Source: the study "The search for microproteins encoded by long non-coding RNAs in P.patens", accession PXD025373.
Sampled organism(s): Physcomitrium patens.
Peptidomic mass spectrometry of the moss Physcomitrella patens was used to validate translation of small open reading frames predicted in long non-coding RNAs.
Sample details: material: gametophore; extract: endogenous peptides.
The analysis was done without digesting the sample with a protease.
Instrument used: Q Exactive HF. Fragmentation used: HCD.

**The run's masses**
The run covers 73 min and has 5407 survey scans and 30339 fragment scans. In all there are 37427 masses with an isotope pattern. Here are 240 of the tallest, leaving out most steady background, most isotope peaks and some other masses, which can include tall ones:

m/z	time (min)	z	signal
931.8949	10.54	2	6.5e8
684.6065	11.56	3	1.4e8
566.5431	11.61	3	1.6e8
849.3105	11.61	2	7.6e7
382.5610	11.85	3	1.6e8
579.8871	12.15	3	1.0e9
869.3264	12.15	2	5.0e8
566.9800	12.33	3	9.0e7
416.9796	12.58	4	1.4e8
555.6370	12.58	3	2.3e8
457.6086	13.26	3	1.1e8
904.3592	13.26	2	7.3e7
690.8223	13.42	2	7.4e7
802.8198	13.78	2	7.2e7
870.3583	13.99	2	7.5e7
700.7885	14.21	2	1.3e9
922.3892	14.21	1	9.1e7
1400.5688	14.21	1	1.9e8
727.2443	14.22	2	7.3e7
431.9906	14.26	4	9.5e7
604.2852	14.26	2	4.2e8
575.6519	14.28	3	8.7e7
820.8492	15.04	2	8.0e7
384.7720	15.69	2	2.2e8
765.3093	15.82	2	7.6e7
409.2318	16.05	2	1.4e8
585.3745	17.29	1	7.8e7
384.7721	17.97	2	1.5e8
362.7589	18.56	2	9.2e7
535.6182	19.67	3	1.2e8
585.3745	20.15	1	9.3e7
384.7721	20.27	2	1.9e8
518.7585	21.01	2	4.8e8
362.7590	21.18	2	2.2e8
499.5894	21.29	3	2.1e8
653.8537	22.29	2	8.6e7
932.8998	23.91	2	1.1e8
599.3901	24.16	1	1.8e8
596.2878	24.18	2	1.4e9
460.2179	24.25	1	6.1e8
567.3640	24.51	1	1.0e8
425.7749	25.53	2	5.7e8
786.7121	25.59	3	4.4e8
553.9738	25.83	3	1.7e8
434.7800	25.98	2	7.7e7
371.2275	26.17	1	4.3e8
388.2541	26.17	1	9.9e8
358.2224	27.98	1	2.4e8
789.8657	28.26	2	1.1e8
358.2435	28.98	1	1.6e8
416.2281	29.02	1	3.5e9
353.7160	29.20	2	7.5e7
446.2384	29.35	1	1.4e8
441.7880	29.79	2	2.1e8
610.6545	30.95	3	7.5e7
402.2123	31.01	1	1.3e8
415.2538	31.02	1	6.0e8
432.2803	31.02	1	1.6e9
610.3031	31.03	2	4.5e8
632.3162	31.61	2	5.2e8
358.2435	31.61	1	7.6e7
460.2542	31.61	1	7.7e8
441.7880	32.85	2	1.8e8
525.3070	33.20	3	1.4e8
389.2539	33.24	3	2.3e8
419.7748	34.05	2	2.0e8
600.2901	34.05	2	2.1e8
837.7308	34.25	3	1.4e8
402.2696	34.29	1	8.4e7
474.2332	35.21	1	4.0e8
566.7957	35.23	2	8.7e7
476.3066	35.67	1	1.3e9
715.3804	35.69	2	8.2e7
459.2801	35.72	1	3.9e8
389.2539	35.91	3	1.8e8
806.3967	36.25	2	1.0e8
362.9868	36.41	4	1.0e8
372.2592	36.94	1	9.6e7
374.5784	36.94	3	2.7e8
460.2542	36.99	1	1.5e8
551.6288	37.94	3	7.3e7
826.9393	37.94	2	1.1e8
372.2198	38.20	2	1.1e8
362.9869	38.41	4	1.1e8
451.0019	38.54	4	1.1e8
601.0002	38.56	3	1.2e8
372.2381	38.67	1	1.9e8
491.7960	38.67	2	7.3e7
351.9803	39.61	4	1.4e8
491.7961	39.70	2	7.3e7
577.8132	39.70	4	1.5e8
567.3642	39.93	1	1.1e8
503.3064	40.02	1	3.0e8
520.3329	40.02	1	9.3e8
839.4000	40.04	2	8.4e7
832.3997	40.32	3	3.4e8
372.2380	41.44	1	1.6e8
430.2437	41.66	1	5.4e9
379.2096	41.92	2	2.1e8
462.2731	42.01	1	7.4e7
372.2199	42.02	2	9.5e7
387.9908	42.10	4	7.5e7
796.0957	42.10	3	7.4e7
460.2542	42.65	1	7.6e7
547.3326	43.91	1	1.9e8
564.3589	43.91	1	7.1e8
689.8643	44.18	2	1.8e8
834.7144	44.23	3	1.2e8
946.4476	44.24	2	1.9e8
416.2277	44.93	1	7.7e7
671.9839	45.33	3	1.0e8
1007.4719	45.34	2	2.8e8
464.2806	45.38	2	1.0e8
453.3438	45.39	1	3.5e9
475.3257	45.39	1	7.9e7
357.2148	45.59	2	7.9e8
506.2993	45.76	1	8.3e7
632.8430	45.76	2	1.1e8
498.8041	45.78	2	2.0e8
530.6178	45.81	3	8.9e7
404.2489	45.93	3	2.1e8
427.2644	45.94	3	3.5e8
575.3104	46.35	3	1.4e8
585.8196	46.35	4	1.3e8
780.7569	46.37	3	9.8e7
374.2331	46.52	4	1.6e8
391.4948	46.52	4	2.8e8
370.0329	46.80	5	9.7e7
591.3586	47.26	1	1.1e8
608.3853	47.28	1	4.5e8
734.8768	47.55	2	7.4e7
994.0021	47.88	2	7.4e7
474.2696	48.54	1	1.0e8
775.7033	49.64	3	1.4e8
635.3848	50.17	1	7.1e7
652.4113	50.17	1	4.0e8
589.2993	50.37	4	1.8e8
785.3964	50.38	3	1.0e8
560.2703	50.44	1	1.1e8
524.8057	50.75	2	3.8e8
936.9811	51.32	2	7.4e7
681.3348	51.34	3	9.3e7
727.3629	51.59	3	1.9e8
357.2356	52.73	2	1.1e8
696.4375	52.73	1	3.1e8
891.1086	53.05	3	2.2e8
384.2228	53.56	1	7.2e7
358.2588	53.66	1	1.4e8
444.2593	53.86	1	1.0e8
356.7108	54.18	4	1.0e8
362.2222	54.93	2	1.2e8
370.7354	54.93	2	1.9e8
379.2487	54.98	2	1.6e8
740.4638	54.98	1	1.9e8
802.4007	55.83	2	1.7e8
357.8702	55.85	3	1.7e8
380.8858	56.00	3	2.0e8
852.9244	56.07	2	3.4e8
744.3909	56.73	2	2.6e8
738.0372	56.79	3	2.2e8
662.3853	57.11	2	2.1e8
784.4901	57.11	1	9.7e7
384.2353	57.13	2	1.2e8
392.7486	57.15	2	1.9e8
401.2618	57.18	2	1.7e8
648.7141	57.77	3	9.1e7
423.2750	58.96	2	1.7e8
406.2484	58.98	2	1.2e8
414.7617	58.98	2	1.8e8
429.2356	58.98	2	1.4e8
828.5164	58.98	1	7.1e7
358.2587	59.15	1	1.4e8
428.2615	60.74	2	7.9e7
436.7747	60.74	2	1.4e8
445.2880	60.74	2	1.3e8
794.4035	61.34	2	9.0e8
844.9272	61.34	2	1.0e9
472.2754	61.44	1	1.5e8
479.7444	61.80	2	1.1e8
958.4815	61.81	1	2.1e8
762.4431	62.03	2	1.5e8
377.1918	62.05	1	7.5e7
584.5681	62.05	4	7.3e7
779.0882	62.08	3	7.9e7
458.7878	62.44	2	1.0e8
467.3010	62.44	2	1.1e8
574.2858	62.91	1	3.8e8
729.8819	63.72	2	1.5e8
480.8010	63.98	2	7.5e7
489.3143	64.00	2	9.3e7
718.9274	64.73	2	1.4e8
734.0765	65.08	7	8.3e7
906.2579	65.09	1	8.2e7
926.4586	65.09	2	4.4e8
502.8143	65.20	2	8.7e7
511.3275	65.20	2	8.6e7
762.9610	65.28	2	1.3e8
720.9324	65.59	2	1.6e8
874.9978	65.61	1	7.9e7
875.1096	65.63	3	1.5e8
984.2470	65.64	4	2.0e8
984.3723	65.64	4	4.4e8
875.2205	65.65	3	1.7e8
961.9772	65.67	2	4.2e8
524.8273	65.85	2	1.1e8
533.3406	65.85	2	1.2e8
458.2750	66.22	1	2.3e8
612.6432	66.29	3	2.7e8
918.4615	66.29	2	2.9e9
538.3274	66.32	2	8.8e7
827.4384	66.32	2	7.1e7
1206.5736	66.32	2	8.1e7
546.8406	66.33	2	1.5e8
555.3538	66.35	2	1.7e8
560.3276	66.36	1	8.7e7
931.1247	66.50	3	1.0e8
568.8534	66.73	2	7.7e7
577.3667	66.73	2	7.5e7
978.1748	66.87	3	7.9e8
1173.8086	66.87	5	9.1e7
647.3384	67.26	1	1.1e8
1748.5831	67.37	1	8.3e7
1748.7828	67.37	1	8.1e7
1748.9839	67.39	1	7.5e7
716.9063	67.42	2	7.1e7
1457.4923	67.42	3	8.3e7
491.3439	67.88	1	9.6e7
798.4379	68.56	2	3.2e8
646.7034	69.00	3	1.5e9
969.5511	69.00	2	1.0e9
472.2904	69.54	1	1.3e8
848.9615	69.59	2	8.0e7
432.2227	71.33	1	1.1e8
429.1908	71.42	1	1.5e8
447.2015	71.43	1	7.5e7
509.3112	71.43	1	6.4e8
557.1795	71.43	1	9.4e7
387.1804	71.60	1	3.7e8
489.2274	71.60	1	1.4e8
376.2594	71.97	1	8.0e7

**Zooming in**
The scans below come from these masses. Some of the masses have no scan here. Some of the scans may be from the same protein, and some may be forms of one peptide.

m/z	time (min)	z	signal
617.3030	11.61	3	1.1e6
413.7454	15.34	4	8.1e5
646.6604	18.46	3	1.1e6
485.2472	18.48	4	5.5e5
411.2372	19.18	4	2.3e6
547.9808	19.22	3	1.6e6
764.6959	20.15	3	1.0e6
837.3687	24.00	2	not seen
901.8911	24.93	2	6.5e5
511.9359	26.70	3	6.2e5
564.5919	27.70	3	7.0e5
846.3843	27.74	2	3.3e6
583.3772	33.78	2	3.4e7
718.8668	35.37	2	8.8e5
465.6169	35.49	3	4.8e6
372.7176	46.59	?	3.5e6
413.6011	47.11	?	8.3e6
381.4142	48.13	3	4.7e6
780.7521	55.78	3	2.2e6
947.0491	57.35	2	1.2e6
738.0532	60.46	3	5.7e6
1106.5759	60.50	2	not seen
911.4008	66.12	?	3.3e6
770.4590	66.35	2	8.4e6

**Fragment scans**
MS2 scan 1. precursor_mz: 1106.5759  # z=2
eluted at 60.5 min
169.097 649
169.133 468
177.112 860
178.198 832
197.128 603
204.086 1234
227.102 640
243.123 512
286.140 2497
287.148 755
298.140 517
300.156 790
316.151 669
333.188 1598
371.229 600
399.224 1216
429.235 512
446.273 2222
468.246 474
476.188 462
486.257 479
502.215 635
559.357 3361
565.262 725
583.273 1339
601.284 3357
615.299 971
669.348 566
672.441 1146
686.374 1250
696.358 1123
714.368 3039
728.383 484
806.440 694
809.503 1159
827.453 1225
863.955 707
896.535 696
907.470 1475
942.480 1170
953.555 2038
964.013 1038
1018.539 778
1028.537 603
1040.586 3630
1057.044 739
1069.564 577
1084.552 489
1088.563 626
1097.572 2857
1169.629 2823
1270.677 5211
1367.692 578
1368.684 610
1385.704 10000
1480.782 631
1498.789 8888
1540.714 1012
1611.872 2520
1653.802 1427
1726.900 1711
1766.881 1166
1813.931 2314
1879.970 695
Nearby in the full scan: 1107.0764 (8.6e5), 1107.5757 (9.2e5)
Shortlist: {"VGELSDIIDTESGSHIILRTG": "very high"}
Assignments: 286.14 is b3, 298.14 is internal LSD-H2O, 300.16 is internal GEL, 316.15 is internal LSD, 333.19 is y3, 371.23 is a4, 399.22 is b4, 429.24 is internal LSDI, 446.27 is y4, 468.25 is b5-H2O, 486.26 is b5, 559.36 is y5, 583.27 is b6-H2O, 601.28 is b6, 672.44 is y6, 686.37 is a7, 696.36 is b7-H2O, 714.37 is b7, 806.44 is y15++, 809.50 is y7, 827.45 is b8, 863.96 is y16++, 896.54 is y8, 907.47 is y17++, 942.48 is b9, 953.56 is y9, 964.01 is y18++, 1018.54 is b19++, 1028.54 is y19++, 1040.59 is y10, 1057.04 is y20++, 1097.57 is precursor-H2O++, 1169.63 is y11, 1270.68 is y12, 1367.69 is y13-H2O, 1368.68 is y13-NH3, 1385.70 is y13, 1480.78 is y14-H2O, 1498.79 is y14, 1540.71 is b15, 1611.87 is y15, 1653.80 is b16, 1726.90 is y16, 1766.88 is b17, 1813.93 is y17, 1879.97 is b18

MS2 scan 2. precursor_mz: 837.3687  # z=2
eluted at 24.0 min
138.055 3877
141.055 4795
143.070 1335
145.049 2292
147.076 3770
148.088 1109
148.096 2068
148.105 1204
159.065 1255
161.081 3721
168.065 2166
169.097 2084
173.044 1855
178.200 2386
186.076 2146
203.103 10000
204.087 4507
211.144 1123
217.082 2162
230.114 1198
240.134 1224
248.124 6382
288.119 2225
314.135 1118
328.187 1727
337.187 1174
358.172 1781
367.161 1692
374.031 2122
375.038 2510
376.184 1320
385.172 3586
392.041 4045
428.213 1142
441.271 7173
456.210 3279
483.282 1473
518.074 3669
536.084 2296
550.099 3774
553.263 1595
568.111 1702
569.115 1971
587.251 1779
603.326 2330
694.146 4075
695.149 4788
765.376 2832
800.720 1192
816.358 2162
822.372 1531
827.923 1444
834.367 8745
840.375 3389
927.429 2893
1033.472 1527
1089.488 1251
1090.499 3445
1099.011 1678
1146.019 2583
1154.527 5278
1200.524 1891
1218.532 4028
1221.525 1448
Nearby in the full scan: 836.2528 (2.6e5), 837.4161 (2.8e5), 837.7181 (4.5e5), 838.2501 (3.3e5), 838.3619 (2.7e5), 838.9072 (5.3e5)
Shortlist: {"TDAPAPASEPETMQTQ": "very high"}
Assignments: 147.08 is y1, 217.08 is b2, 230.11 is y2-H2O, 240.13 is internal APA, 248.12 is y2, 288.12 is b3, 314.14 is internal SEP, 337.19 is internal APAP, 358.17 is y3-H2O, 367.16 is b4-H2O, 376.18 is y3, 385.17 is b4, 428.21 is a5, 456.21 is b5, 553.26 is b6, 587.25 is internal PETMQ, 816.36 is y7-H2O, 834.37 is y7, 840.38 is b9, 1200.52 is y11-H2O, 1218.53 is y11

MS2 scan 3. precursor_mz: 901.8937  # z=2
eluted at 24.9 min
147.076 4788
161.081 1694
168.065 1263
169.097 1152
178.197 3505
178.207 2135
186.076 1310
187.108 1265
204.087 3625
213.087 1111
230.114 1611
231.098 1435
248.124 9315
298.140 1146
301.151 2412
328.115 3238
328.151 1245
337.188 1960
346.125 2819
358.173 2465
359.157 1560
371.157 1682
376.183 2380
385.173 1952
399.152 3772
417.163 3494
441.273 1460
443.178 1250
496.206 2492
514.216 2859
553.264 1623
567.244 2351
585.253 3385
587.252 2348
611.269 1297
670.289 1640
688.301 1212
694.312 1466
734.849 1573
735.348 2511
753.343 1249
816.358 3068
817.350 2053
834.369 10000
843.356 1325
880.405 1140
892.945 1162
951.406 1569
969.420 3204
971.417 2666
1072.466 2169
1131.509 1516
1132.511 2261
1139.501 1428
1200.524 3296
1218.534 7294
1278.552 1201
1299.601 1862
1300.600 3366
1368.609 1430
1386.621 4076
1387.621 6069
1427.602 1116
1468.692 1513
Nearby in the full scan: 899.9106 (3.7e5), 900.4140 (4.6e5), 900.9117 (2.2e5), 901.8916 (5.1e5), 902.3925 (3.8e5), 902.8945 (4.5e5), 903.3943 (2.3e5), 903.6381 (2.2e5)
Relative to scan 2, the neutral mass is about 129.05 Da heavier. Shared peaks include that scan's y1, y2, y3, y7 and y11. Moved by the same mass: that scan's b2 to 346.13 (b3 here), b3 to 417.16 (b4 here), b4 to 514.22 (b5 here), b5 to 585.25 (b6 here), b9 to 969.42 (b10 here).
Shortlist: {"ETDAPAPASEPETMQTQ": "very high"}
Assignments: 147.08 is y1, 169.10 is internal AP, 213.09 is b2-H2O, 230.11 is y2-H2O, 231.10 is b2, 248.12 is y2, 328.12 is b3-H2O, 328.15 is internal PET, 337.19 is internal APAP, 346.13 is b3, 358.17 is y3-H2O, 359.16 is y3-NH3, 376.18 is y3, 385.17 is internal TDAP, 399.15 is b4-H2O, 417.16 is b4, 443.18 is internal SEPE, 496.21 is b5-H2O, 514.22 is b5, 553.26 is internal PAPASE, 567.24 is b6-H2O, 585.25 is b6, 587.25 is internal PETMQ, 611.27 is internal PASEPE, 688.30 is internal PETMQT, 753.34 is b8, 816.36 is y7-H2O, 834.37 is y7, 951.41 is b10-H2O, 969.42 is b10, 1200.52 is y11-H2O, 1218.53 is y11, 1278.55 is b13-H2O, 1368.61 is y13-H2O, 1386.62 is y13, 1387.62 is y13 iso1, 1427.60 is b14

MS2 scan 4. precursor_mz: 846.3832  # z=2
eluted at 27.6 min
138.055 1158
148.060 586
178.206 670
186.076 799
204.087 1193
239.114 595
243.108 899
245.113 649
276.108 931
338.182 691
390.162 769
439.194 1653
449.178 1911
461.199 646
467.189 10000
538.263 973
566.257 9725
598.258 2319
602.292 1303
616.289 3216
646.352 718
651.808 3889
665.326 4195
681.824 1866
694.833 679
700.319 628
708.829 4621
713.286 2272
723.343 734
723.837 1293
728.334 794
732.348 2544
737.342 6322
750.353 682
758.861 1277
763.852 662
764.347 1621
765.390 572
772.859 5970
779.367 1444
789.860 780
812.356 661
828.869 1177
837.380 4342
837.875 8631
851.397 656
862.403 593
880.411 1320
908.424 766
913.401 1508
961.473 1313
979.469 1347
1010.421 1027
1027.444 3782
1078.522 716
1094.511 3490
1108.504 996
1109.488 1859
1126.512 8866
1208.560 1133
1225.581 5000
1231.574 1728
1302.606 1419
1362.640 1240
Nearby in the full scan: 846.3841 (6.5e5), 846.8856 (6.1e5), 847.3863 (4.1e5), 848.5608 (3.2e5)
Shortlist: {"[Acetyl]-ADTHVVNTVDHANGAE": "very high"}
Assignments: 148.06 is y1, 239.11 is internal TH, 243.11 is internal ANG, 338.18 is internal THV, 390.16 is y4, 439.19 is a4, 449.18 is b4-H2O, 461.20 is y5, 467.19 is b4, 538.26 is a5, 566.26 is b5, 598.26 is y6, 616.29 is b11++, 651.81 is b12++, 665.33 is b6, 681.82 is y13++, 700.32 is b13-NH3++, 708.83 is b13++, 713.29 is y7, 723.34 is y14-H2O++, 723.84 is y14-NH3++, 728.33 is b14-H2O++, 732.35 is y14++, 737.34 is b14++, 763.85 is b15-H2O++, 764.35 is b15-NH3++, 772.86 is b15++, 779.37 is b7, 789.86 is y15++, 812.36 is y8, 837.38 is precursor-H2O++, 837.88 is precursor-NH3++, 862.40 is b8-H2O, 880.41 is b8, 913.40 is y9, 961.47 is b9-H2O, 1010.42 is y10-NH3, 1027.44 is y10, 1094.51 is b10, 1108.50 is y11-H2O, 1109.49 is y11-NH3, 1126.51 is y11, 1208.56 is y12-NH3, 1225.58 is y12, 1231.57 is b11, 1302.61 is b12, 1362.64 is y13

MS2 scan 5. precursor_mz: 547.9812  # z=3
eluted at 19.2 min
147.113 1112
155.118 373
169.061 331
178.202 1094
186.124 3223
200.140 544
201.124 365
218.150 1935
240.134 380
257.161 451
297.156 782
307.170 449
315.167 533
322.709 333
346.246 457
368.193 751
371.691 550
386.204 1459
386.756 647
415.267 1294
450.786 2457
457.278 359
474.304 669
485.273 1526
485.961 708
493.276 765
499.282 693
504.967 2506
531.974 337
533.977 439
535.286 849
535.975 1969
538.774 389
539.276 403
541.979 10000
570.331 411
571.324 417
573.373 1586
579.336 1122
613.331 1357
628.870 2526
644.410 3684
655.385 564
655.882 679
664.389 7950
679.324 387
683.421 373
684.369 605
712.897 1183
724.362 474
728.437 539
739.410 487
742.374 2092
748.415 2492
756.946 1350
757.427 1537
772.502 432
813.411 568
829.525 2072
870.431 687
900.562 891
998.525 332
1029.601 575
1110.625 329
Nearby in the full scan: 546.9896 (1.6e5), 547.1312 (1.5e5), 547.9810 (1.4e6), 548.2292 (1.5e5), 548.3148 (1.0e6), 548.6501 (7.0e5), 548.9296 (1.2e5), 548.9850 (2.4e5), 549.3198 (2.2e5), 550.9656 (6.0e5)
Shortlist: {"[Acetyl]-SGKAVQEAGKAVQKAK": "very high"}
Assignments: 147.11 is y1, 169.06 is b2-H2O, 186.12 is internal GK, 200.14 is y2-H2O, 201.12 is y2-NH3, 218.15 is y2, 257.16 is internal QK, 297.16 is b3-H2O, 307.17 is b6++, 315.17 is b3, 322.71 is y6++, 346.25 is y3, 368.19 is b4-H2O, 371.69 is b7++, 386.20 is b4, 386.76 is y7++, 415.27 is y8++, 450.79 is y9++, 457.28 is y4-NH3, 474.30 is y4, 485.27 is b5, 485.96 is y14+++, 504.97 is y15+++, 535.29 is b11++, 541.98 is precursor-H2O+++, 570.33 is y11-H2O++, 573.37 is y5, 579.34 is y11++, 613.33 is b6, 628.87 is y12++, 644.41 is y6, 655.39 is y13-H2O++, 655.88 is y13-NH3++, 664.39 is y13++, 712.90 is b14++, 724.36 is b7-H2O, 728.44 is y14++, 739.41 is b15-H2O++, 742.37 is b7, 748.42 is b15++, 756.95 is y15++, 772.50 is y7, 813.41 is b8, 829.53 is y8, 870.43 is b9, 900.56 is y9, 998.53 is b10, 1029.60 is y10

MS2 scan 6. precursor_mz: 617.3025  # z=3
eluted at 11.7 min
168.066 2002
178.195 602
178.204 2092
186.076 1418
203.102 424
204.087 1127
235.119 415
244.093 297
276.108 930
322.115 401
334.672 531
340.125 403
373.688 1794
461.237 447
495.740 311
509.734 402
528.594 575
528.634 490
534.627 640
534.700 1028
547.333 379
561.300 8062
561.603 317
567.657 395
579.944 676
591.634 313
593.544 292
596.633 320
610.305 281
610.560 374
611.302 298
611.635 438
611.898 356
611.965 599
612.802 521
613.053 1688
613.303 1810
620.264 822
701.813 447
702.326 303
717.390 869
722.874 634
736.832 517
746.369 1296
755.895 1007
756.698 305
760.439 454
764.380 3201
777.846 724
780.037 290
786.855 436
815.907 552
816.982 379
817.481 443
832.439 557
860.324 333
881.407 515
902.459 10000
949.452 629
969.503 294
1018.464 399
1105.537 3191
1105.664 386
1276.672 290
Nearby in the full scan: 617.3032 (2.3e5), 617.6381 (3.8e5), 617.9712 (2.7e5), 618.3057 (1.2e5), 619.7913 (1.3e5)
Shortlist: {"DSHPHHAVHPSEASTKL": "high"}
Assignments: 322.12 is b3-H2O, 340.13 is b3, 509.73 is b9++, 561.30 is y11-H2O++, 611.30 is precursor-H2O+++, 611.64 is precursor-NH3+++, 611.97 is precursor-NH3+++ iso1, 701.81 is b13++, 717.39 is y7-H2O, 755.90 is y14++, 786.86 is b15-H2O++, 815.91 is y15-NH3++, 832.44 is y8, 881.41 is b8, 969.50 is y9, 1018.46 is b9, 1276.67 is y12

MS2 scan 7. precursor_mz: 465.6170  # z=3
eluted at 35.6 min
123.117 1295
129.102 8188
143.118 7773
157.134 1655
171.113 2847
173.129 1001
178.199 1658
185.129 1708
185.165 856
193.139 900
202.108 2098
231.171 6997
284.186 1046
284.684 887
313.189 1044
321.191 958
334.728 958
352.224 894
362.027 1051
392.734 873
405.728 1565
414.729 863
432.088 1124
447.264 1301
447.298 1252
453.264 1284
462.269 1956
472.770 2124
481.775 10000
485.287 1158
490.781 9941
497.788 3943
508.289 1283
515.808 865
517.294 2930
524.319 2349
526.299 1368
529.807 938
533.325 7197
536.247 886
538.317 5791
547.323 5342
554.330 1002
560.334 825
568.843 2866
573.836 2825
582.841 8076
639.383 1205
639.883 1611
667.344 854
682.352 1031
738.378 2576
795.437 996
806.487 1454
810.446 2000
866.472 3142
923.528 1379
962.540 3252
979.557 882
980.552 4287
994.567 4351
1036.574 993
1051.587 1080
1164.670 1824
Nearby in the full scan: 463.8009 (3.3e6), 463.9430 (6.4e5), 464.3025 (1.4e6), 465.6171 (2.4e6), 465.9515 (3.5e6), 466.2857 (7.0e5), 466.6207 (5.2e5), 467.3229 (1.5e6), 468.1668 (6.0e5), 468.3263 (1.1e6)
Shortlist: {"GIKKPPGGASSIALV": "very high"}
Assignments: 143.12 is a2, 157.13 is internal IA-CO, 171.11 is b2, 185.13 is internal IA, 231.17 is y2, 447.26 is b10++, 481.78 is b11-H2O++, 490.78 is b11++, 538.32 is b12-H2O++, 547.32 is b12++, 573.84 is b13-H2O++, 582.84 is b13++, 639.38 is b14++, 639.88 is b14++ iso1, 806.49 is b9, 962.54 is b11-H2O, 980.55 is b11, 1164.67 is b13

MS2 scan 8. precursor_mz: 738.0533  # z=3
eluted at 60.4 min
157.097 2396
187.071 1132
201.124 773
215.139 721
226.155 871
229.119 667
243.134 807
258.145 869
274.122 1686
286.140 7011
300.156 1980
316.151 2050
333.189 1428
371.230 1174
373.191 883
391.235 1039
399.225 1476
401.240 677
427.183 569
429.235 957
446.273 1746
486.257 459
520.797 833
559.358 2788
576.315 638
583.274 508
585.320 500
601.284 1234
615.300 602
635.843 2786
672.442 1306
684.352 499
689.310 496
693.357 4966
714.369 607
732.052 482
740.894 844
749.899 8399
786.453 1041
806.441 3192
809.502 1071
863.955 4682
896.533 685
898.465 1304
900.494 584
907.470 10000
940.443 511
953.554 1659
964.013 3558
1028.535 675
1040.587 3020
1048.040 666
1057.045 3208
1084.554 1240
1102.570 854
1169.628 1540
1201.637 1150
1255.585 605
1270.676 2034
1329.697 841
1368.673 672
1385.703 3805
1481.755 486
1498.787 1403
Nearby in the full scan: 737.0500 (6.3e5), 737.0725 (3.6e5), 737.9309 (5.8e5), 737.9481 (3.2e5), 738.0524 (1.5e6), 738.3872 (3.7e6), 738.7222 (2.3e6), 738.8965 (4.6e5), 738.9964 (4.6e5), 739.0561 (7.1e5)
The same neutral mass as scan 1, in a different charge state and at about the same time. Shared peaks include scan 1's y13, y14, y15++, y16++, y17++, y18++, y19++ and y20++.
Shortlist: {"VGELSDIIDTESGSHIILRTG": "very high"}
Assignments: 157.10 is b2, 187.07 is internal GE, 201.12 is internal LS, 215.14 is internal EL-CO, 229.12 is internal DI, 243.13 is internal EL, 258.15 is a3, 286.14 is b3, 300.16 is internal GEL, 316.15 is internal LSD, 333.19 is y3, 371.23 is a4, 399.23 is b4, 429.24 is internal LSDI, 446.27 is y4, 486.26 is b5, 520.80 is y10++, 559.36 is y5, 576.32 is y11-H2O++, 583.27 is b6-H2O, 585.32 is y11++, 601.28 is b6, 635.84 is y12++, 672.44 is y6, 684.35 is y13-H2O++, 693.36 is y13++, 714.37 is b7, 732.05 is precursor-H2O+++, 740.89 is y14-H2O++, 749.90 is y14++, 806.44 is y15++, 809.50 is y7, 863.96 is y16++, 896.53 is y8, 898.47 is y17-H2O++, 907.47 is y17++, 953.55 is y9, 964.01 is y18++, 1028.54 is y19++, 1040.59 is y10, 1048.04 is y20-H2O++, 1057.05 is y20++, 1169.63 is y11, 1270.68 is y12, 1368.67 is y13-NH3, 1385.70 is y13, 1481.76 is y14-NH3, 1498.79 is y14

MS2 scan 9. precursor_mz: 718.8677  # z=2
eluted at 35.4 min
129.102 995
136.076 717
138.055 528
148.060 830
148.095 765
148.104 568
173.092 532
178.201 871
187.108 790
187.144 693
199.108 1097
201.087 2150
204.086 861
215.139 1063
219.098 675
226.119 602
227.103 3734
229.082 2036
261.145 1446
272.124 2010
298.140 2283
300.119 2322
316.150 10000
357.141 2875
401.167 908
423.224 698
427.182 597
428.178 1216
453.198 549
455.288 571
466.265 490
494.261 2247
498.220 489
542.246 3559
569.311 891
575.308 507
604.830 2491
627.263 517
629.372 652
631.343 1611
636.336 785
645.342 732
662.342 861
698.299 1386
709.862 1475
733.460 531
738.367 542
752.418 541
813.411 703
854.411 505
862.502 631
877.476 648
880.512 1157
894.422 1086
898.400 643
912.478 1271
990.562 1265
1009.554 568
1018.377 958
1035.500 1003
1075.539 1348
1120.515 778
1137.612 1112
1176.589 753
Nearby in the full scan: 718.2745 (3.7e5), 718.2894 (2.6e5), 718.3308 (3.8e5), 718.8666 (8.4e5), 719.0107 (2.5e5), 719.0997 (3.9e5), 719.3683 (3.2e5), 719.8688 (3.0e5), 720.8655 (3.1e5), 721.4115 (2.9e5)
Shortlist: {"[Acetyl]-ADAGAEKKVYTLE": "very high"}
Assignments: 136.08 is Imm-Y, 148.06 is y1, 201.09 is a2, 229.08 is b2, 261.15 is y2, 272.12 is a3, 300.12 is b3, 357.14 is b4, 428.18 is b5, 569.31 is y10++, 604.83 is y11++, 636.34 is b12-H2O++, 645.34 is b12++, 662.34 is y12++, 709.86 is precursor-H2O++, 752.42 is y6, 813.41 is b8, 862.50 is y7-H2O, 880.51 is y7, 912.48 is b9, 1009.55 is y8, 1075.54 is b10, 1137.61 is y10, 1176.59 is b11
Likely also present: EAAEPEAPVPEPEA, charge 2, m/z 718.33; its peaks: 219.10 is y2, 316.15 is y3, 401.17 is b4, 498.22 is b5, 542.25 is y5, 627.26 is b6, 698.30 is b7, 738.37 is y7, 894.42 is b9, 1035.50 is y10, 1120.52 is b11

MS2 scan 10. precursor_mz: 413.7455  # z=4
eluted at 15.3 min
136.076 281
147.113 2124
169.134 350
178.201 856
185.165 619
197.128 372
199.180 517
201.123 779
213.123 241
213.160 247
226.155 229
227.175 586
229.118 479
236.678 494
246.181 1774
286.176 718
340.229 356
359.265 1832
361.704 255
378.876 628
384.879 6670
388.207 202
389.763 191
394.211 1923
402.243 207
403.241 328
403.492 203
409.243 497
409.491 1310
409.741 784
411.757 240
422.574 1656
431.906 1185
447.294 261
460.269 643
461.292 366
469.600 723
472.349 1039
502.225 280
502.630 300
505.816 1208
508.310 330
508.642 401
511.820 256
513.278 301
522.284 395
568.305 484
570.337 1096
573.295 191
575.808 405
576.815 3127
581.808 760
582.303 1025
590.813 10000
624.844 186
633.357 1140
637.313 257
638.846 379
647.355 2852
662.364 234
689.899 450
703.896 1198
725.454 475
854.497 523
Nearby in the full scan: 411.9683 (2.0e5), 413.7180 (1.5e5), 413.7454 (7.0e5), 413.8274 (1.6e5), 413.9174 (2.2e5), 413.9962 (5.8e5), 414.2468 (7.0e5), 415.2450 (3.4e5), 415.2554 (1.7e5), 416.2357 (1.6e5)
Shortlist: {"[Acetyl]-SSREKVRASHLLVK": "very high"}
Assignments: 147.11 is y1, 185.17 is internal LV-CO, 199.18 is internal LL-CO, 213.16 is internal LV, 227.18 is internal LL, 236.68 is y4++, 246.18 is y2, 359.27 is y3, 394.21 is b10+++, 409.24 is precursor-H2O++++, 409.49 is precursor-NH3++++, 409.74 is precursor-NH3++++ iso1, 431.91 is b11+++, 469.60 is b12+++, 472.35 is y4, 502.23 is b4, 508.31 is y13+++, 508.64 is y13+++ iso1, 513.28 is b9-H2O++, 522.28 is b9++, 581.81 is b10-H2O++, 582.30 is b10-NH3++, 590.81 is b10++, 638.85 is b11-NH3++, 647.36 is b11++, 703.90 is b12++

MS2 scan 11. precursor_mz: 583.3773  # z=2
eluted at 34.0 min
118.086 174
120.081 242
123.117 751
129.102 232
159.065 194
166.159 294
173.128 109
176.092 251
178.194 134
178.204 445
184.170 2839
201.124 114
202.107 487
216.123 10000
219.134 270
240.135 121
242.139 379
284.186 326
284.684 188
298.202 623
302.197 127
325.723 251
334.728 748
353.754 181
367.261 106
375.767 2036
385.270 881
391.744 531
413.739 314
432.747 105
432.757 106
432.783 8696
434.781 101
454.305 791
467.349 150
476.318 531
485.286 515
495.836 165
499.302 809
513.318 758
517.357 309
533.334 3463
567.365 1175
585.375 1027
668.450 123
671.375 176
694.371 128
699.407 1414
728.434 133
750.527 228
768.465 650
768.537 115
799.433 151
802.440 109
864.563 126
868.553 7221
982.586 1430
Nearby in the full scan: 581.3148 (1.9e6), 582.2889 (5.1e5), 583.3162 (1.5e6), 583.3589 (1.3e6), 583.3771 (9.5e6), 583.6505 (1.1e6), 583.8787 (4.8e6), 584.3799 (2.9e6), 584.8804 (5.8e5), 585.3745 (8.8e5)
Shortlist: no peptide assigned

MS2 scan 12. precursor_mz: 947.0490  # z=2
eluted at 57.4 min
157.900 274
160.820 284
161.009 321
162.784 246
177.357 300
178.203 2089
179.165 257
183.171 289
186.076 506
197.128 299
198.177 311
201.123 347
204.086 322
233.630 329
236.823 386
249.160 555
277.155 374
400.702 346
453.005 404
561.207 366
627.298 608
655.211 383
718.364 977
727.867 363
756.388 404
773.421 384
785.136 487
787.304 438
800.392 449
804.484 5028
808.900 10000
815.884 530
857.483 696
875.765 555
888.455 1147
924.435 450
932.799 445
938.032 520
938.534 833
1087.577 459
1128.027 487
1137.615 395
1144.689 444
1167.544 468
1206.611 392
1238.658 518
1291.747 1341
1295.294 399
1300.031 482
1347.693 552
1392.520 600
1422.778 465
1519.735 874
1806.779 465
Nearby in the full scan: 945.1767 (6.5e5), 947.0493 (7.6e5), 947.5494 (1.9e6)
Shortlist: none found

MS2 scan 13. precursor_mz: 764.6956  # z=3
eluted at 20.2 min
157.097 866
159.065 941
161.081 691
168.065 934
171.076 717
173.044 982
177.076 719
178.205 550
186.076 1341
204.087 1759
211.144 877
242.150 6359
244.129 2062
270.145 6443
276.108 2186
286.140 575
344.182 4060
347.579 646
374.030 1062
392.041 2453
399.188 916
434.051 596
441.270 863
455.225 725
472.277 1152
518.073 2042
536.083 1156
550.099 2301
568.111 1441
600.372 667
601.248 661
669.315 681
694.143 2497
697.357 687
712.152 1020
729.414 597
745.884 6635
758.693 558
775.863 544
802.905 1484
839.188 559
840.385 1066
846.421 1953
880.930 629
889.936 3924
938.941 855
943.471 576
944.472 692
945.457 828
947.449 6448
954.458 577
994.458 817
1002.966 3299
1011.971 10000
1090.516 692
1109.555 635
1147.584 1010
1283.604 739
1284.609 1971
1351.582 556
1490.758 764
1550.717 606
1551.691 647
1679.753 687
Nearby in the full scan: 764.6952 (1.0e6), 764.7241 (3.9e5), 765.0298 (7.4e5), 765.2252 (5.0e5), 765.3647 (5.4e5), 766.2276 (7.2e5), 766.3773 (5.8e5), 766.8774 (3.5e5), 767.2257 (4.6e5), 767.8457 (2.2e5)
Shortlist: {"[Acetyl]-AGVEDSSNPGVQHQDEKKPLD": "very high"}
Assignments: 157.10 is internal GV, 171.08 is b2, 211.14 is internal PL, 242.15 is a3, 270.15 is b3, 286.14 is internal GVE, 344.18 is y3, 399.19 is b4, 472.28 is y4, 600.37 is y5, 601.25 is b6, 697.36 is y12++, 729.41 is y6, 745.88 is y13++, 758.69 is precursor-H2O+++, 802.91 is y14++, 846.42 is y15++, 880.93 is y16-H2O++, 889.94 is y16++, 938.94 is y17-NH3++, 947.45 is y17++, 1002.97 is y18-H2O++, 1011.97 is y18++, 1109.56 is y9, 1490.76 is y13

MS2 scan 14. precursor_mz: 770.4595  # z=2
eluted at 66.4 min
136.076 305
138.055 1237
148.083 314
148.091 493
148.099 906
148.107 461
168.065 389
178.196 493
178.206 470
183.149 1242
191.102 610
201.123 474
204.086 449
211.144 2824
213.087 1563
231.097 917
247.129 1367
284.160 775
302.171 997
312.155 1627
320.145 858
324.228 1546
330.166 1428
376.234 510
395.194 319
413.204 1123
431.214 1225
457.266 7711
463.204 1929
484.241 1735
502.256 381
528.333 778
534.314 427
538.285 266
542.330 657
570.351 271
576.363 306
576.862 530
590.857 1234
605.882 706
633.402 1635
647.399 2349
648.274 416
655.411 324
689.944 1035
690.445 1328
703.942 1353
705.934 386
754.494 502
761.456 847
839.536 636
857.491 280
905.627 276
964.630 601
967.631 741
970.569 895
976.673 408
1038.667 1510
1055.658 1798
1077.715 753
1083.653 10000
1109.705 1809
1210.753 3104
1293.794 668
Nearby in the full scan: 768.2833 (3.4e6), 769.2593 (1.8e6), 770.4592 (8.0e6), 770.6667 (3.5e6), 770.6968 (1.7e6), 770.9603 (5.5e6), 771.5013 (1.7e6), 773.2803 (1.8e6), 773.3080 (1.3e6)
Shortlist: {"[Acetyl]-STVTAAKRLIPLLD": "very high"}
Assignments: 183.15 is internal IP-CO, 201.12 is internal TV, 211.14 is internal IP, 213.09 is b2-H2O, 231.10 is b2, 247.13 is y2, 302.17 is a3, 312.16 is b3-H2O, 324.23 is internal LIP, 330.17 is b3, 413.20 is b4-H2O, 431.21 is b4, 457.27 is y4, 484.24 is b5-H2O, 502.26 is b5, 542.33 is b10++, 570.35 is y5, 590.86 is b11++, 605.88 is y11++, 647.40 is b12++, 655.41 is y12++, 703.94 is b13++, 705.93 is y13++, 761.46 is precursor-H2O++, 839.54 is y7, 857.49 is b8, 967.63 is y8, 970.57 is b9, 1038.67 is y9, 1055.66 is a10, 1083.65 is b10, 1109.71 is y10, 1210.75 is y11, 1293.79 is b12

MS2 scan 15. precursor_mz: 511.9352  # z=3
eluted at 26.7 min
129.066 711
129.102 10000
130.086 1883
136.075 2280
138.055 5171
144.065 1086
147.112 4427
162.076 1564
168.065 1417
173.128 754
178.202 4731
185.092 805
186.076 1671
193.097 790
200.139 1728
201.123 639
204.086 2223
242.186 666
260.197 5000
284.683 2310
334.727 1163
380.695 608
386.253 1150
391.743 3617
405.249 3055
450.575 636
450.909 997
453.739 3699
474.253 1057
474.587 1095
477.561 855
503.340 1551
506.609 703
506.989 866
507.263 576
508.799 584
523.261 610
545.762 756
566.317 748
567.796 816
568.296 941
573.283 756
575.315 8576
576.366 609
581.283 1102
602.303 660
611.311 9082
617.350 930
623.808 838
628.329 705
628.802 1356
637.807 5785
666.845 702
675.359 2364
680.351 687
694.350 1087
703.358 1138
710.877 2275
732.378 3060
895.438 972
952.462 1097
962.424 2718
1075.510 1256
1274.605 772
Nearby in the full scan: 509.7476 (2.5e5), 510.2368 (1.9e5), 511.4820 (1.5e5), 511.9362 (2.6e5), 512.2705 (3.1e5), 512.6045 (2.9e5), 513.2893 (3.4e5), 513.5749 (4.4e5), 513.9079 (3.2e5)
Shortlist: {"[Acetyl]-AAKSVEMRETELK": "very high"}
Assignments: 129.10 is y1-H2O, 130.09 is y1-NH3, 147.11 is y1, 185.09 is b2, 242.19 is y2-H2O, 260.20 is y2, 450.58 is y11+++, 450.91 is y11+++ iso1, 453.74 is y7++, 474.25 is y12+++, 474.59 is y12+++ iso1, 567.80 is y9++, 568.30 is y9++ iso1, 573.28 is b10++, 602.30 is y5-NH3, 611.31 is y10++, 628.33 is b6, 628.80 is b11-H2O++, 637.81 is b11++, 666.85 is y11-NH3++, 675.36 is y11++, 694.35 is b12++, 710.88 is y12++, 1274.61 is b11

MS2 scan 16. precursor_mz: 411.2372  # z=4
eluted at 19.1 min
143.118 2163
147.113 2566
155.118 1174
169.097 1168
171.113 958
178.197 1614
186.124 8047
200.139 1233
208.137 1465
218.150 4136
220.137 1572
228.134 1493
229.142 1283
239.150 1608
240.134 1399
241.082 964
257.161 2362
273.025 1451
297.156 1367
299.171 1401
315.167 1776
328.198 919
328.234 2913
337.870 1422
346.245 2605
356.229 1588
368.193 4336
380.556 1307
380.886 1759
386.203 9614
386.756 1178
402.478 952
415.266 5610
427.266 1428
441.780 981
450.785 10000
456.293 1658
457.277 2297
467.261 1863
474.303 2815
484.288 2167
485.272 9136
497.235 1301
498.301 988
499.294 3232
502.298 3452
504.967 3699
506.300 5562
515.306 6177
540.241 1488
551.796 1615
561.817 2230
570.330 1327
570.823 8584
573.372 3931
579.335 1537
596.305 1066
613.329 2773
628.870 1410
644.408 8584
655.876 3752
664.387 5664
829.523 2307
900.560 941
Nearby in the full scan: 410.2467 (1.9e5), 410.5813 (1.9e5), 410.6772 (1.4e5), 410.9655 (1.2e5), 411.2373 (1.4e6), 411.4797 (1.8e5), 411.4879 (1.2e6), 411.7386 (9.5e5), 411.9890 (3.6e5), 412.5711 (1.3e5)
Same neutral mass as scan 5, at another charge and at about the same time. Recurring here: that scan's y8, y8++, y9, y9++, y11++, y12++, y13++ and y15+++.
Shortlist: {"[Acetyl]-SGKAVQEAGKAVQKAK": "very high"}
Assignments: 143.12 is internal AV-CO, 147.11 is y1, 171.11 is internal AV, 186.12 is internal GK, 200.14 is y2-H2O, 218.15 is y2, 228.13 is internal VQ, 229.14 is y4-NH3++, 257.16 is internal QK, 297.16 is b3-H2O, 299.17 is internal AVQ, 315.17 is b3, 328.20 is internal QKA, 328.23 is y3-H2O, 346.25 is y3, 356.23 is internal VQK, 368.19 is b4-H2O, 386.20 is b4, 386.76 is y7++, 415.27 is y8++, 427.27 is internal KAVQ, 450.79 is y9++, 456.29 is y4-H2O, 457.28 is y4-NH3, 467.26 is b5-H2O, 474.30 is y4, 485.27 is b5, 504.97 is y15+++, 506.30 is y10-H2O++, 515.31 is y10++, 570.33 is y11-H2O++, 570.82 is y11-NH3++, 573.37 is y5, 579.34 is y11++, 596.31 is b6-NH3, 613.33 is b6, 628.87 is y12++, 644.41 is y6, 655.88 is y13-NH3++, 664.39 is y13++, 829.52 is y8, 900.56 is y9

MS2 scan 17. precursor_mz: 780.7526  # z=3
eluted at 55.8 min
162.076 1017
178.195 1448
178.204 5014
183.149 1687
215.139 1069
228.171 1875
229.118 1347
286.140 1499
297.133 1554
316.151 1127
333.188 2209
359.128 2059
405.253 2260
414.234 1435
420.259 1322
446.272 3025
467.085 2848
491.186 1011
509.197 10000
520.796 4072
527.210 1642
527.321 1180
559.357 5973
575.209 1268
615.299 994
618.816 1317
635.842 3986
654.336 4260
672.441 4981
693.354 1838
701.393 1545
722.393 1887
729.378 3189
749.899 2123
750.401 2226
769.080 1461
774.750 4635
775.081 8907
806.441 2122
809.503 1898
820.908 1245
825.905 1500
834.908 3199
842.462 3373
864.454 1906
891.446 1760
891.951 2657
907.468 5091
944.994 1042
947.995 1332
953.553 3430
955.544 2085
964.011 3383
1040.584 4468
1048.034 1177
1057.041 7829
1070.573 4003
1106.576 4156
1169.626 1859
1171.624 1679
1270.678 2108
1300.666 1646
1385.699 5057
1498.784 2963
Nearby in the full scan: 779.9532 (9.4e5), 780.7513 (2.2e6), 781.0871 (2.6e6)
Relative to scan 8, this peptide measures about 128.10 Da heavier. Recurring here: that scan's y13, y13++, y14, y14++, y15++, y17++, y18++ and y20++. Moved by the same mass: scan 8's b3 to 414.23 (b4 here), b4 to 527.32 (b5 here), b6 to 729.38 (b7 here), b7 to 842.46 (b8 here).
Shortlist: {"KVGELSDIIDTESGSHIILRTG": "very high"}
Assignments: 228.17 is b2, 229.12 is internal DI, 286.14 is internal VGE, 316.15 is internal LSD, 333.19 is y3, 405.25 is y7++, 414.23 is b4, 446.27 is y4, 520.80 is y10++, 527.32 is b5, 559.36 is y5, 635.84 is y12++, 672.44 is y6, 693.35 is y13++, 729.38 is b7, 749.90 is y14++, 750.40 is y14++ iso1, 774.75 is precursor-H2O+++, 775.08 is precursor-NH3+++, 806.44 is y15++, 809.50 is y7, 825.91 is b16-H2O++, 834.91 is b16++, 842.46 is b8, 891.45 is b17++, 891.95 is b17++ iso1, 907.47 is y17++, 948.00 is b18++, 953.55 is y9, 955.54 is b9, 964.01 is y18++, 1040.58 is y10, 1048.03 is y20-H2O++, 1057.04 is y20++, 1070.57 is b10, 1106.58 is y21++, 1169.63 is y11, 1171.62 is b11, 1270.68 is y12, 1300.67 is b12, 1385.70 is y13, 1498.78 is y14

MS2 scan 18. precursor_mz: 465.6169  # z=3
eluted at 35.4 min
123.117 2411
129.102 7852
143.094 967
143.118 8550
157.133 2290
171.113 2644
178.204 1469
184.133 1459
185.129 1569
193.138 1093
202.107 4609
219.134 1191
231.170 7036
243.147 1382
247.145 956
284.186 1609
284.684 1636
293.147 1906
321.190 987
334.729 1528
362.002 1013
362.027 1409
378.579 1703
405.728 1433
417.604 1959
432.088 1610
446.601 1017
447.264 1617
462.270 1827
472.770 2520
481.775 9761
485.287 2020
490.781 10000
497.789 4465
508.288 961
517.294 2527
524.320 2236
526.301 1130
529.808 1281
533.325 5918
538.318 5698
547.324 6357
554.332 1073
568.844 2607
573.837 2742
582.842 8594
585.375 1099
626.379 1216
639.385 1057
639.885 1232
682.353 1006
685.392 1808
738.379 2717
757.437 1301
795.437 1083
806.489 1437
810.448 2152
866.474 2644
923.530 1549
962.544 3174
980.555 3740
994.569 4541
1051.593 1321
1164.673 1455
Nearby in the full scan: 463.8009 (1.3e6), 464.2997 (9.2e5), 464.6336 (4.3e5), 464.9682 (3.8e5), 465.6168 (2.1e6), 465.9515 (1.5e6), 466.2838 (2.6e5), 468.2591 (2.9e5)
The same precursor as scan 7 and at about the same time. Recurring here: scan 7's b10++, b11, b11++, b12++, b13, b13++, b14++ and y2.
Shortlist: {"GIKKPPGGASSIALV": "very high"}
Assignments: 143.12 is a2, 157.13 is internal IA-CO, 171.11 is b2, 185.13 is internal IA, 231.17 is y2, 447.26 is b10++, 481.78 is b11-H2O++, 490.78 is b11++, 538.32 is b12-H2O++, 547.32 is b12++, 573.84 is b13-H2O++, 582.84 is b13++, 639.39 is b14++, 639.89 is b14++ iso1, 806.49 is b9, 962.54 is b11-H2O, 980.56 is b11, 1164.67 is b13

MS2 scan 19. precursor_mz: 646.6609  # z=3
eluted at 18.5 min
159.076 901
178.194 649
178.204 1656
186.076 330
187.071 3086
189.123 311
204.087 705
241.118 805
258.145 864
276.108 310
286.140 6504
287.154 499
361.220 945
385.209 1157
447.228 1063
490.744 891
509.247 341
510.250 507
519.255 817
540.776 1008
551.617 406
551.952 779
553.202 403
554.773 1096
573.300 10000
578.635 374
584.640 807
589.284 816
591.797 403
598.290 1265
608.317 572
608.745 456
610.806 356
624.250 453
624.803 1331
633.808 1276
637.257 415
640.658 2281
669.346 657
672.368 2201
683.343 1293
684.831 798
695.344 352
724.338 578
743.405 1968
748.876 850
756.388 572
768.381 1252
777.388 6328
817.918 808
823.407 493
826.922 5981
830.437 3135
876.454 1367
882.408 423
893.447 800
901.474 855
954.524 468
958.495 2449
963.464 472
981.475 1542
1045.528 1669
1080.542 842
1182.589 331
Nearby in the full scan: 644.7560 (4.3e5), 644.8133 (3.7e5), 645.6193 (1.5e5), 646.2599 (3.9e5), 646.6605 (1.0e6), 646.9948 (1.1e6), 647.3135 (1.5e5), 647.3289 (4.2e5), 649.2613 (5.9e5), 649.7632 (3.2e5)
Shortlist: {"DAVVGKADHSGASAVPDRSV": "very high"}
Assignments: 159.08 is a2, 187.07 is b2, 258.15 is a3, 286.14 is b3, 287.15 is y5++, 361.22 is y3, 385.21 is b4, 447.23 is b9++, 490.74 is b10++, 510.25 is b11-H2O++, 519.26 is b11++, 551.62 is y17+++, 551.95 is y17+++ iso1, 554.77 is b12++, 573.30 is y5, 584.64 is y18+++, 589.28 is b13-H2O++, 591.80 is y12++, 598.29 is b13++, 608.32 is y19+++, 624.80 is b14-H2O++, 633.81 is b14++, 640.66 is precursor-H2O+++, 672.37 is y6, 683.34 is b15++, 684.83 is y14++, 743.41 is y7, 748.88 is y15++, 756.39 is b8, 768.38 is y16-H2O++, 777.39 is y16++, 817.92 is y17-H2O++, 826.92 is y17++, 830.44 is y8, 876.45 is y18++, 893.45 is b9, 901.47 is y9, 958.50 is y10, 1045.53 is y11, 1182.59 is y12

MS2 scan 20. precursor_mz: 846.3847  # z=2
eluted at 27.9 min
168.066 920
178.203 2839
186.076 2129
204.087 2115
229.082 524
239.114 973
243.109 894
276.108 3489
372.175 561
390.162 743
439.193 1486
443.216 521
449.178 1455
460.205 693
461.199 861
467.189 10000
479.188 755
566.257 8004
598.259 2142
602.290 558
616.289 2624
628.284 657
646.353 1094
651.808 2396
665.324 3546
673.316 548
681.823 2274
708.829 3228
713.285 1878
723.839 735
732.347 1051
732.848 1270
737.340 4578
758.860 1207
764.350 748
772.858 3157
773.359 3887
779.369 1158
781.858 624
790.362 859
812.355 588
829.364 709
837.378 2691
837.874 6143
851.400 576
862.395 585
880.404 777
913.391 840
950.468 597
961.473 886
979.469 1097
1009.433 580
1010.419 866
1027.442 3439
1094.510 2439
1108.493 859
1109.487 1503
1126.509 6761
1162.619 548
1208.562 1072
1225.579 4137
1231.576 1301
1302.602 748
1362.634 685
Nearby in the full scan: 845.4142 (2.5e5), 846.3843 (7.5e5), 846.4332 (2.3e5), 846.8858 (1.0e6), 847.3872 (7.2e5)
The same precursor as scan 4 and at about the same time. Shared peaks include scan 4's y7, y8, y10, y11, y12, y13, y13++ and y14++.
Shortlist: {"[Acetyl]-ADTHVVNTVDHANGAE": "very high"}
Assignments: 229.08 is b2, 239.11 is internal TH, 243.11 is internal ANG, 390.16 is y4, 439.19 is a4, 449.18 is b4-H2O, 461.20 is y5, 467.19 is b4, 566.26 is b5, 598.26 is y6, 616.29 is b11++, 651.81 is b12++, 665.32 is b6, 673.32 is y13-NH3++, 681.82 is y13++, 708.83 is b13++, 713.29 is y7, 723.84 is y14-NH3++, 732.35 is y14++, 732.85 is y14++ iso1, 737.34 is b14++, 764.35 is b15-NH3++, 772.86 is b15++, 773.36 is b15++ iso1, 779.37 is b7, 812.36 is y8, 837.38 is precursor-H2O++, 837.87 is precursor-NH3++, 961.47 is b9-H2O, 1009.43 is y10-H2O, 1010.42 is y10-NH3, 1027.44 is y10, 1094.51 is b10, 1108.49 is y11-H2O, 1109.49 is y11-NH3, 1126.51 is y11, 1208.56 is y12-NH3, 1225.58 is y12, 1231.58 is b11, 1302.60 is b12, 1362.63 is y13

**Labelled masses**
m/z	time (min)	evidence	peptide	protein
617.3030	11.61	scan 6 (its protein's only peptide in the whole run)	DSHPHHAVHPSEASTKL	Phosphoinositide phospholipase C (A9TA87) (rests on one peptide)
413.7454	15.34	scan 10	[Acetyl]-SSREKVRASHLLVK	Peptidyl-prolyl cis-trans isomerase (A9TJ01)
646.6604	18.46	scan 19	DAVVGKADHSGASAVPDRSV	Uncharacterized protein (A0A2K1KDY5)
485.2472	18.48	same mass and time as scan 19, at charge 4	DAVVGKADHSGASAVPDRSV	Uncharacterized protein (A0A2K1KDY5)
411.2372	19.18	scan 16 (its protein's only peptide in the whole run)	[Acetyl]-SGKAVQEAGKAVQKAK	Uncharacterized protein (A9T1X0) (rests on one peptide)
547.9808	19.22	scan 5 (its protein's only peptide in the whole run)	[Acetyl]-SGKAVQEAGKAVQKAK	Uncharacterized protein (A9T1X0) (rests on one peptide)
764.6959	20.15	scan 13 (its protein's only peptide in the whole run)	[Acetyl]-AGVEDSSNPGVQHQDEKKPLD	Small ubiquitin-related modifier (A9SAQ5) (rests on one peptide)
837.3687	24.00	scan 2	TDAPAPASEPETMQTQ	Uncharacterized protein (A9SDD3)
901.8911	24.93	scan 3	ETDAPAPASEPETMQTQ	Uncharacterized protein (A9SDD3)
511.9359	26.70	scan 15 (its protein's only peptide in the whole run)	[Acetyl]-AAKSVEMRETELK	Nicotinate phosphoribosyltransferase (A0A2K1IFQ1) (rests on one peptide)
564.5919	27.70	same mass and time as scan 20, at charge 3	[Acetyl]-ADTHVVNTVDHANGAE	Uncharacterized protein (A0A2K1KDY5)
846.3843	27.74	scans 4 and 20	[Acetyl]-ADTHVVNTVDHANGAE	Uncharacterized protein (A0A2K1KDY5)
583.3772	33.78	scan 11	unknown	-
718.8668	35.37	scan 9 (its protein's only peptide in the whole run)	[Acetyl]-ADAGAEKKVYTLE	Cytochrome b5 heme-binding domain-containing protein (A9SE60) (rests on one peptide)
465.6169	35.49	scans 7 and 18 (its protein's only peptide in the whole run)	GIKKPPGGASSIALV	DUF4057 domain-containing protein (A0A2K1IY16) (rests on one peptide)
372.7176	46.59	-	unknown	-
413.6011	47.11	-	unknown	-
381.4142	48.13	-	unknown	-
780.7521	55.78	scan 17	KVGELSDIIDTESGSHIILRTG	Peptidyl-prolyl cis-trans isomerase (A9TJ01)
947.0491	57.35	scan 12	unknown	-
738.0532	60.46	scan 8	VGELSDIIDTESGSHIILRTG	Peptidyl-prolyl cis-trans isomerase (A9TJ01)
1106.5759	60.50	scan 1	VGELSDIIDTESGSHIILRTG	Peptidyl-prolyl cis-trans isomerase (A9TJ01)
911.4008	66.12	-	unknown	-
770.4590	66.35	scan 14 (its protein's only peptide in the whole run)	[Acetyl]-STVTAAKRLIPLLD	Protein groES (A0A2K1K6F9) (rests on one peptide)

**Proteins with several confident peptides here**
- Scans 1, 8, 10 and 17: 3 peptides of Peptidyl-prolyl cis-trans isomerase (LOC112273307, A9TJ01). These scans cover residues 2-15 and 98-119 of its 119 residues.
- Scans 2 and 3: 2 peptides of Uncharacterized protein (LOC112287550, A9SDD3). These scans cover residues 804-820 of its 820 residues.
- Scans 4, 19 and 20: 2 peptides of Uncharacterized protein (PHYPA_008366, A0A2K1KDY5). These scans cover residues 2-17 and 61-80 of its 80 residues.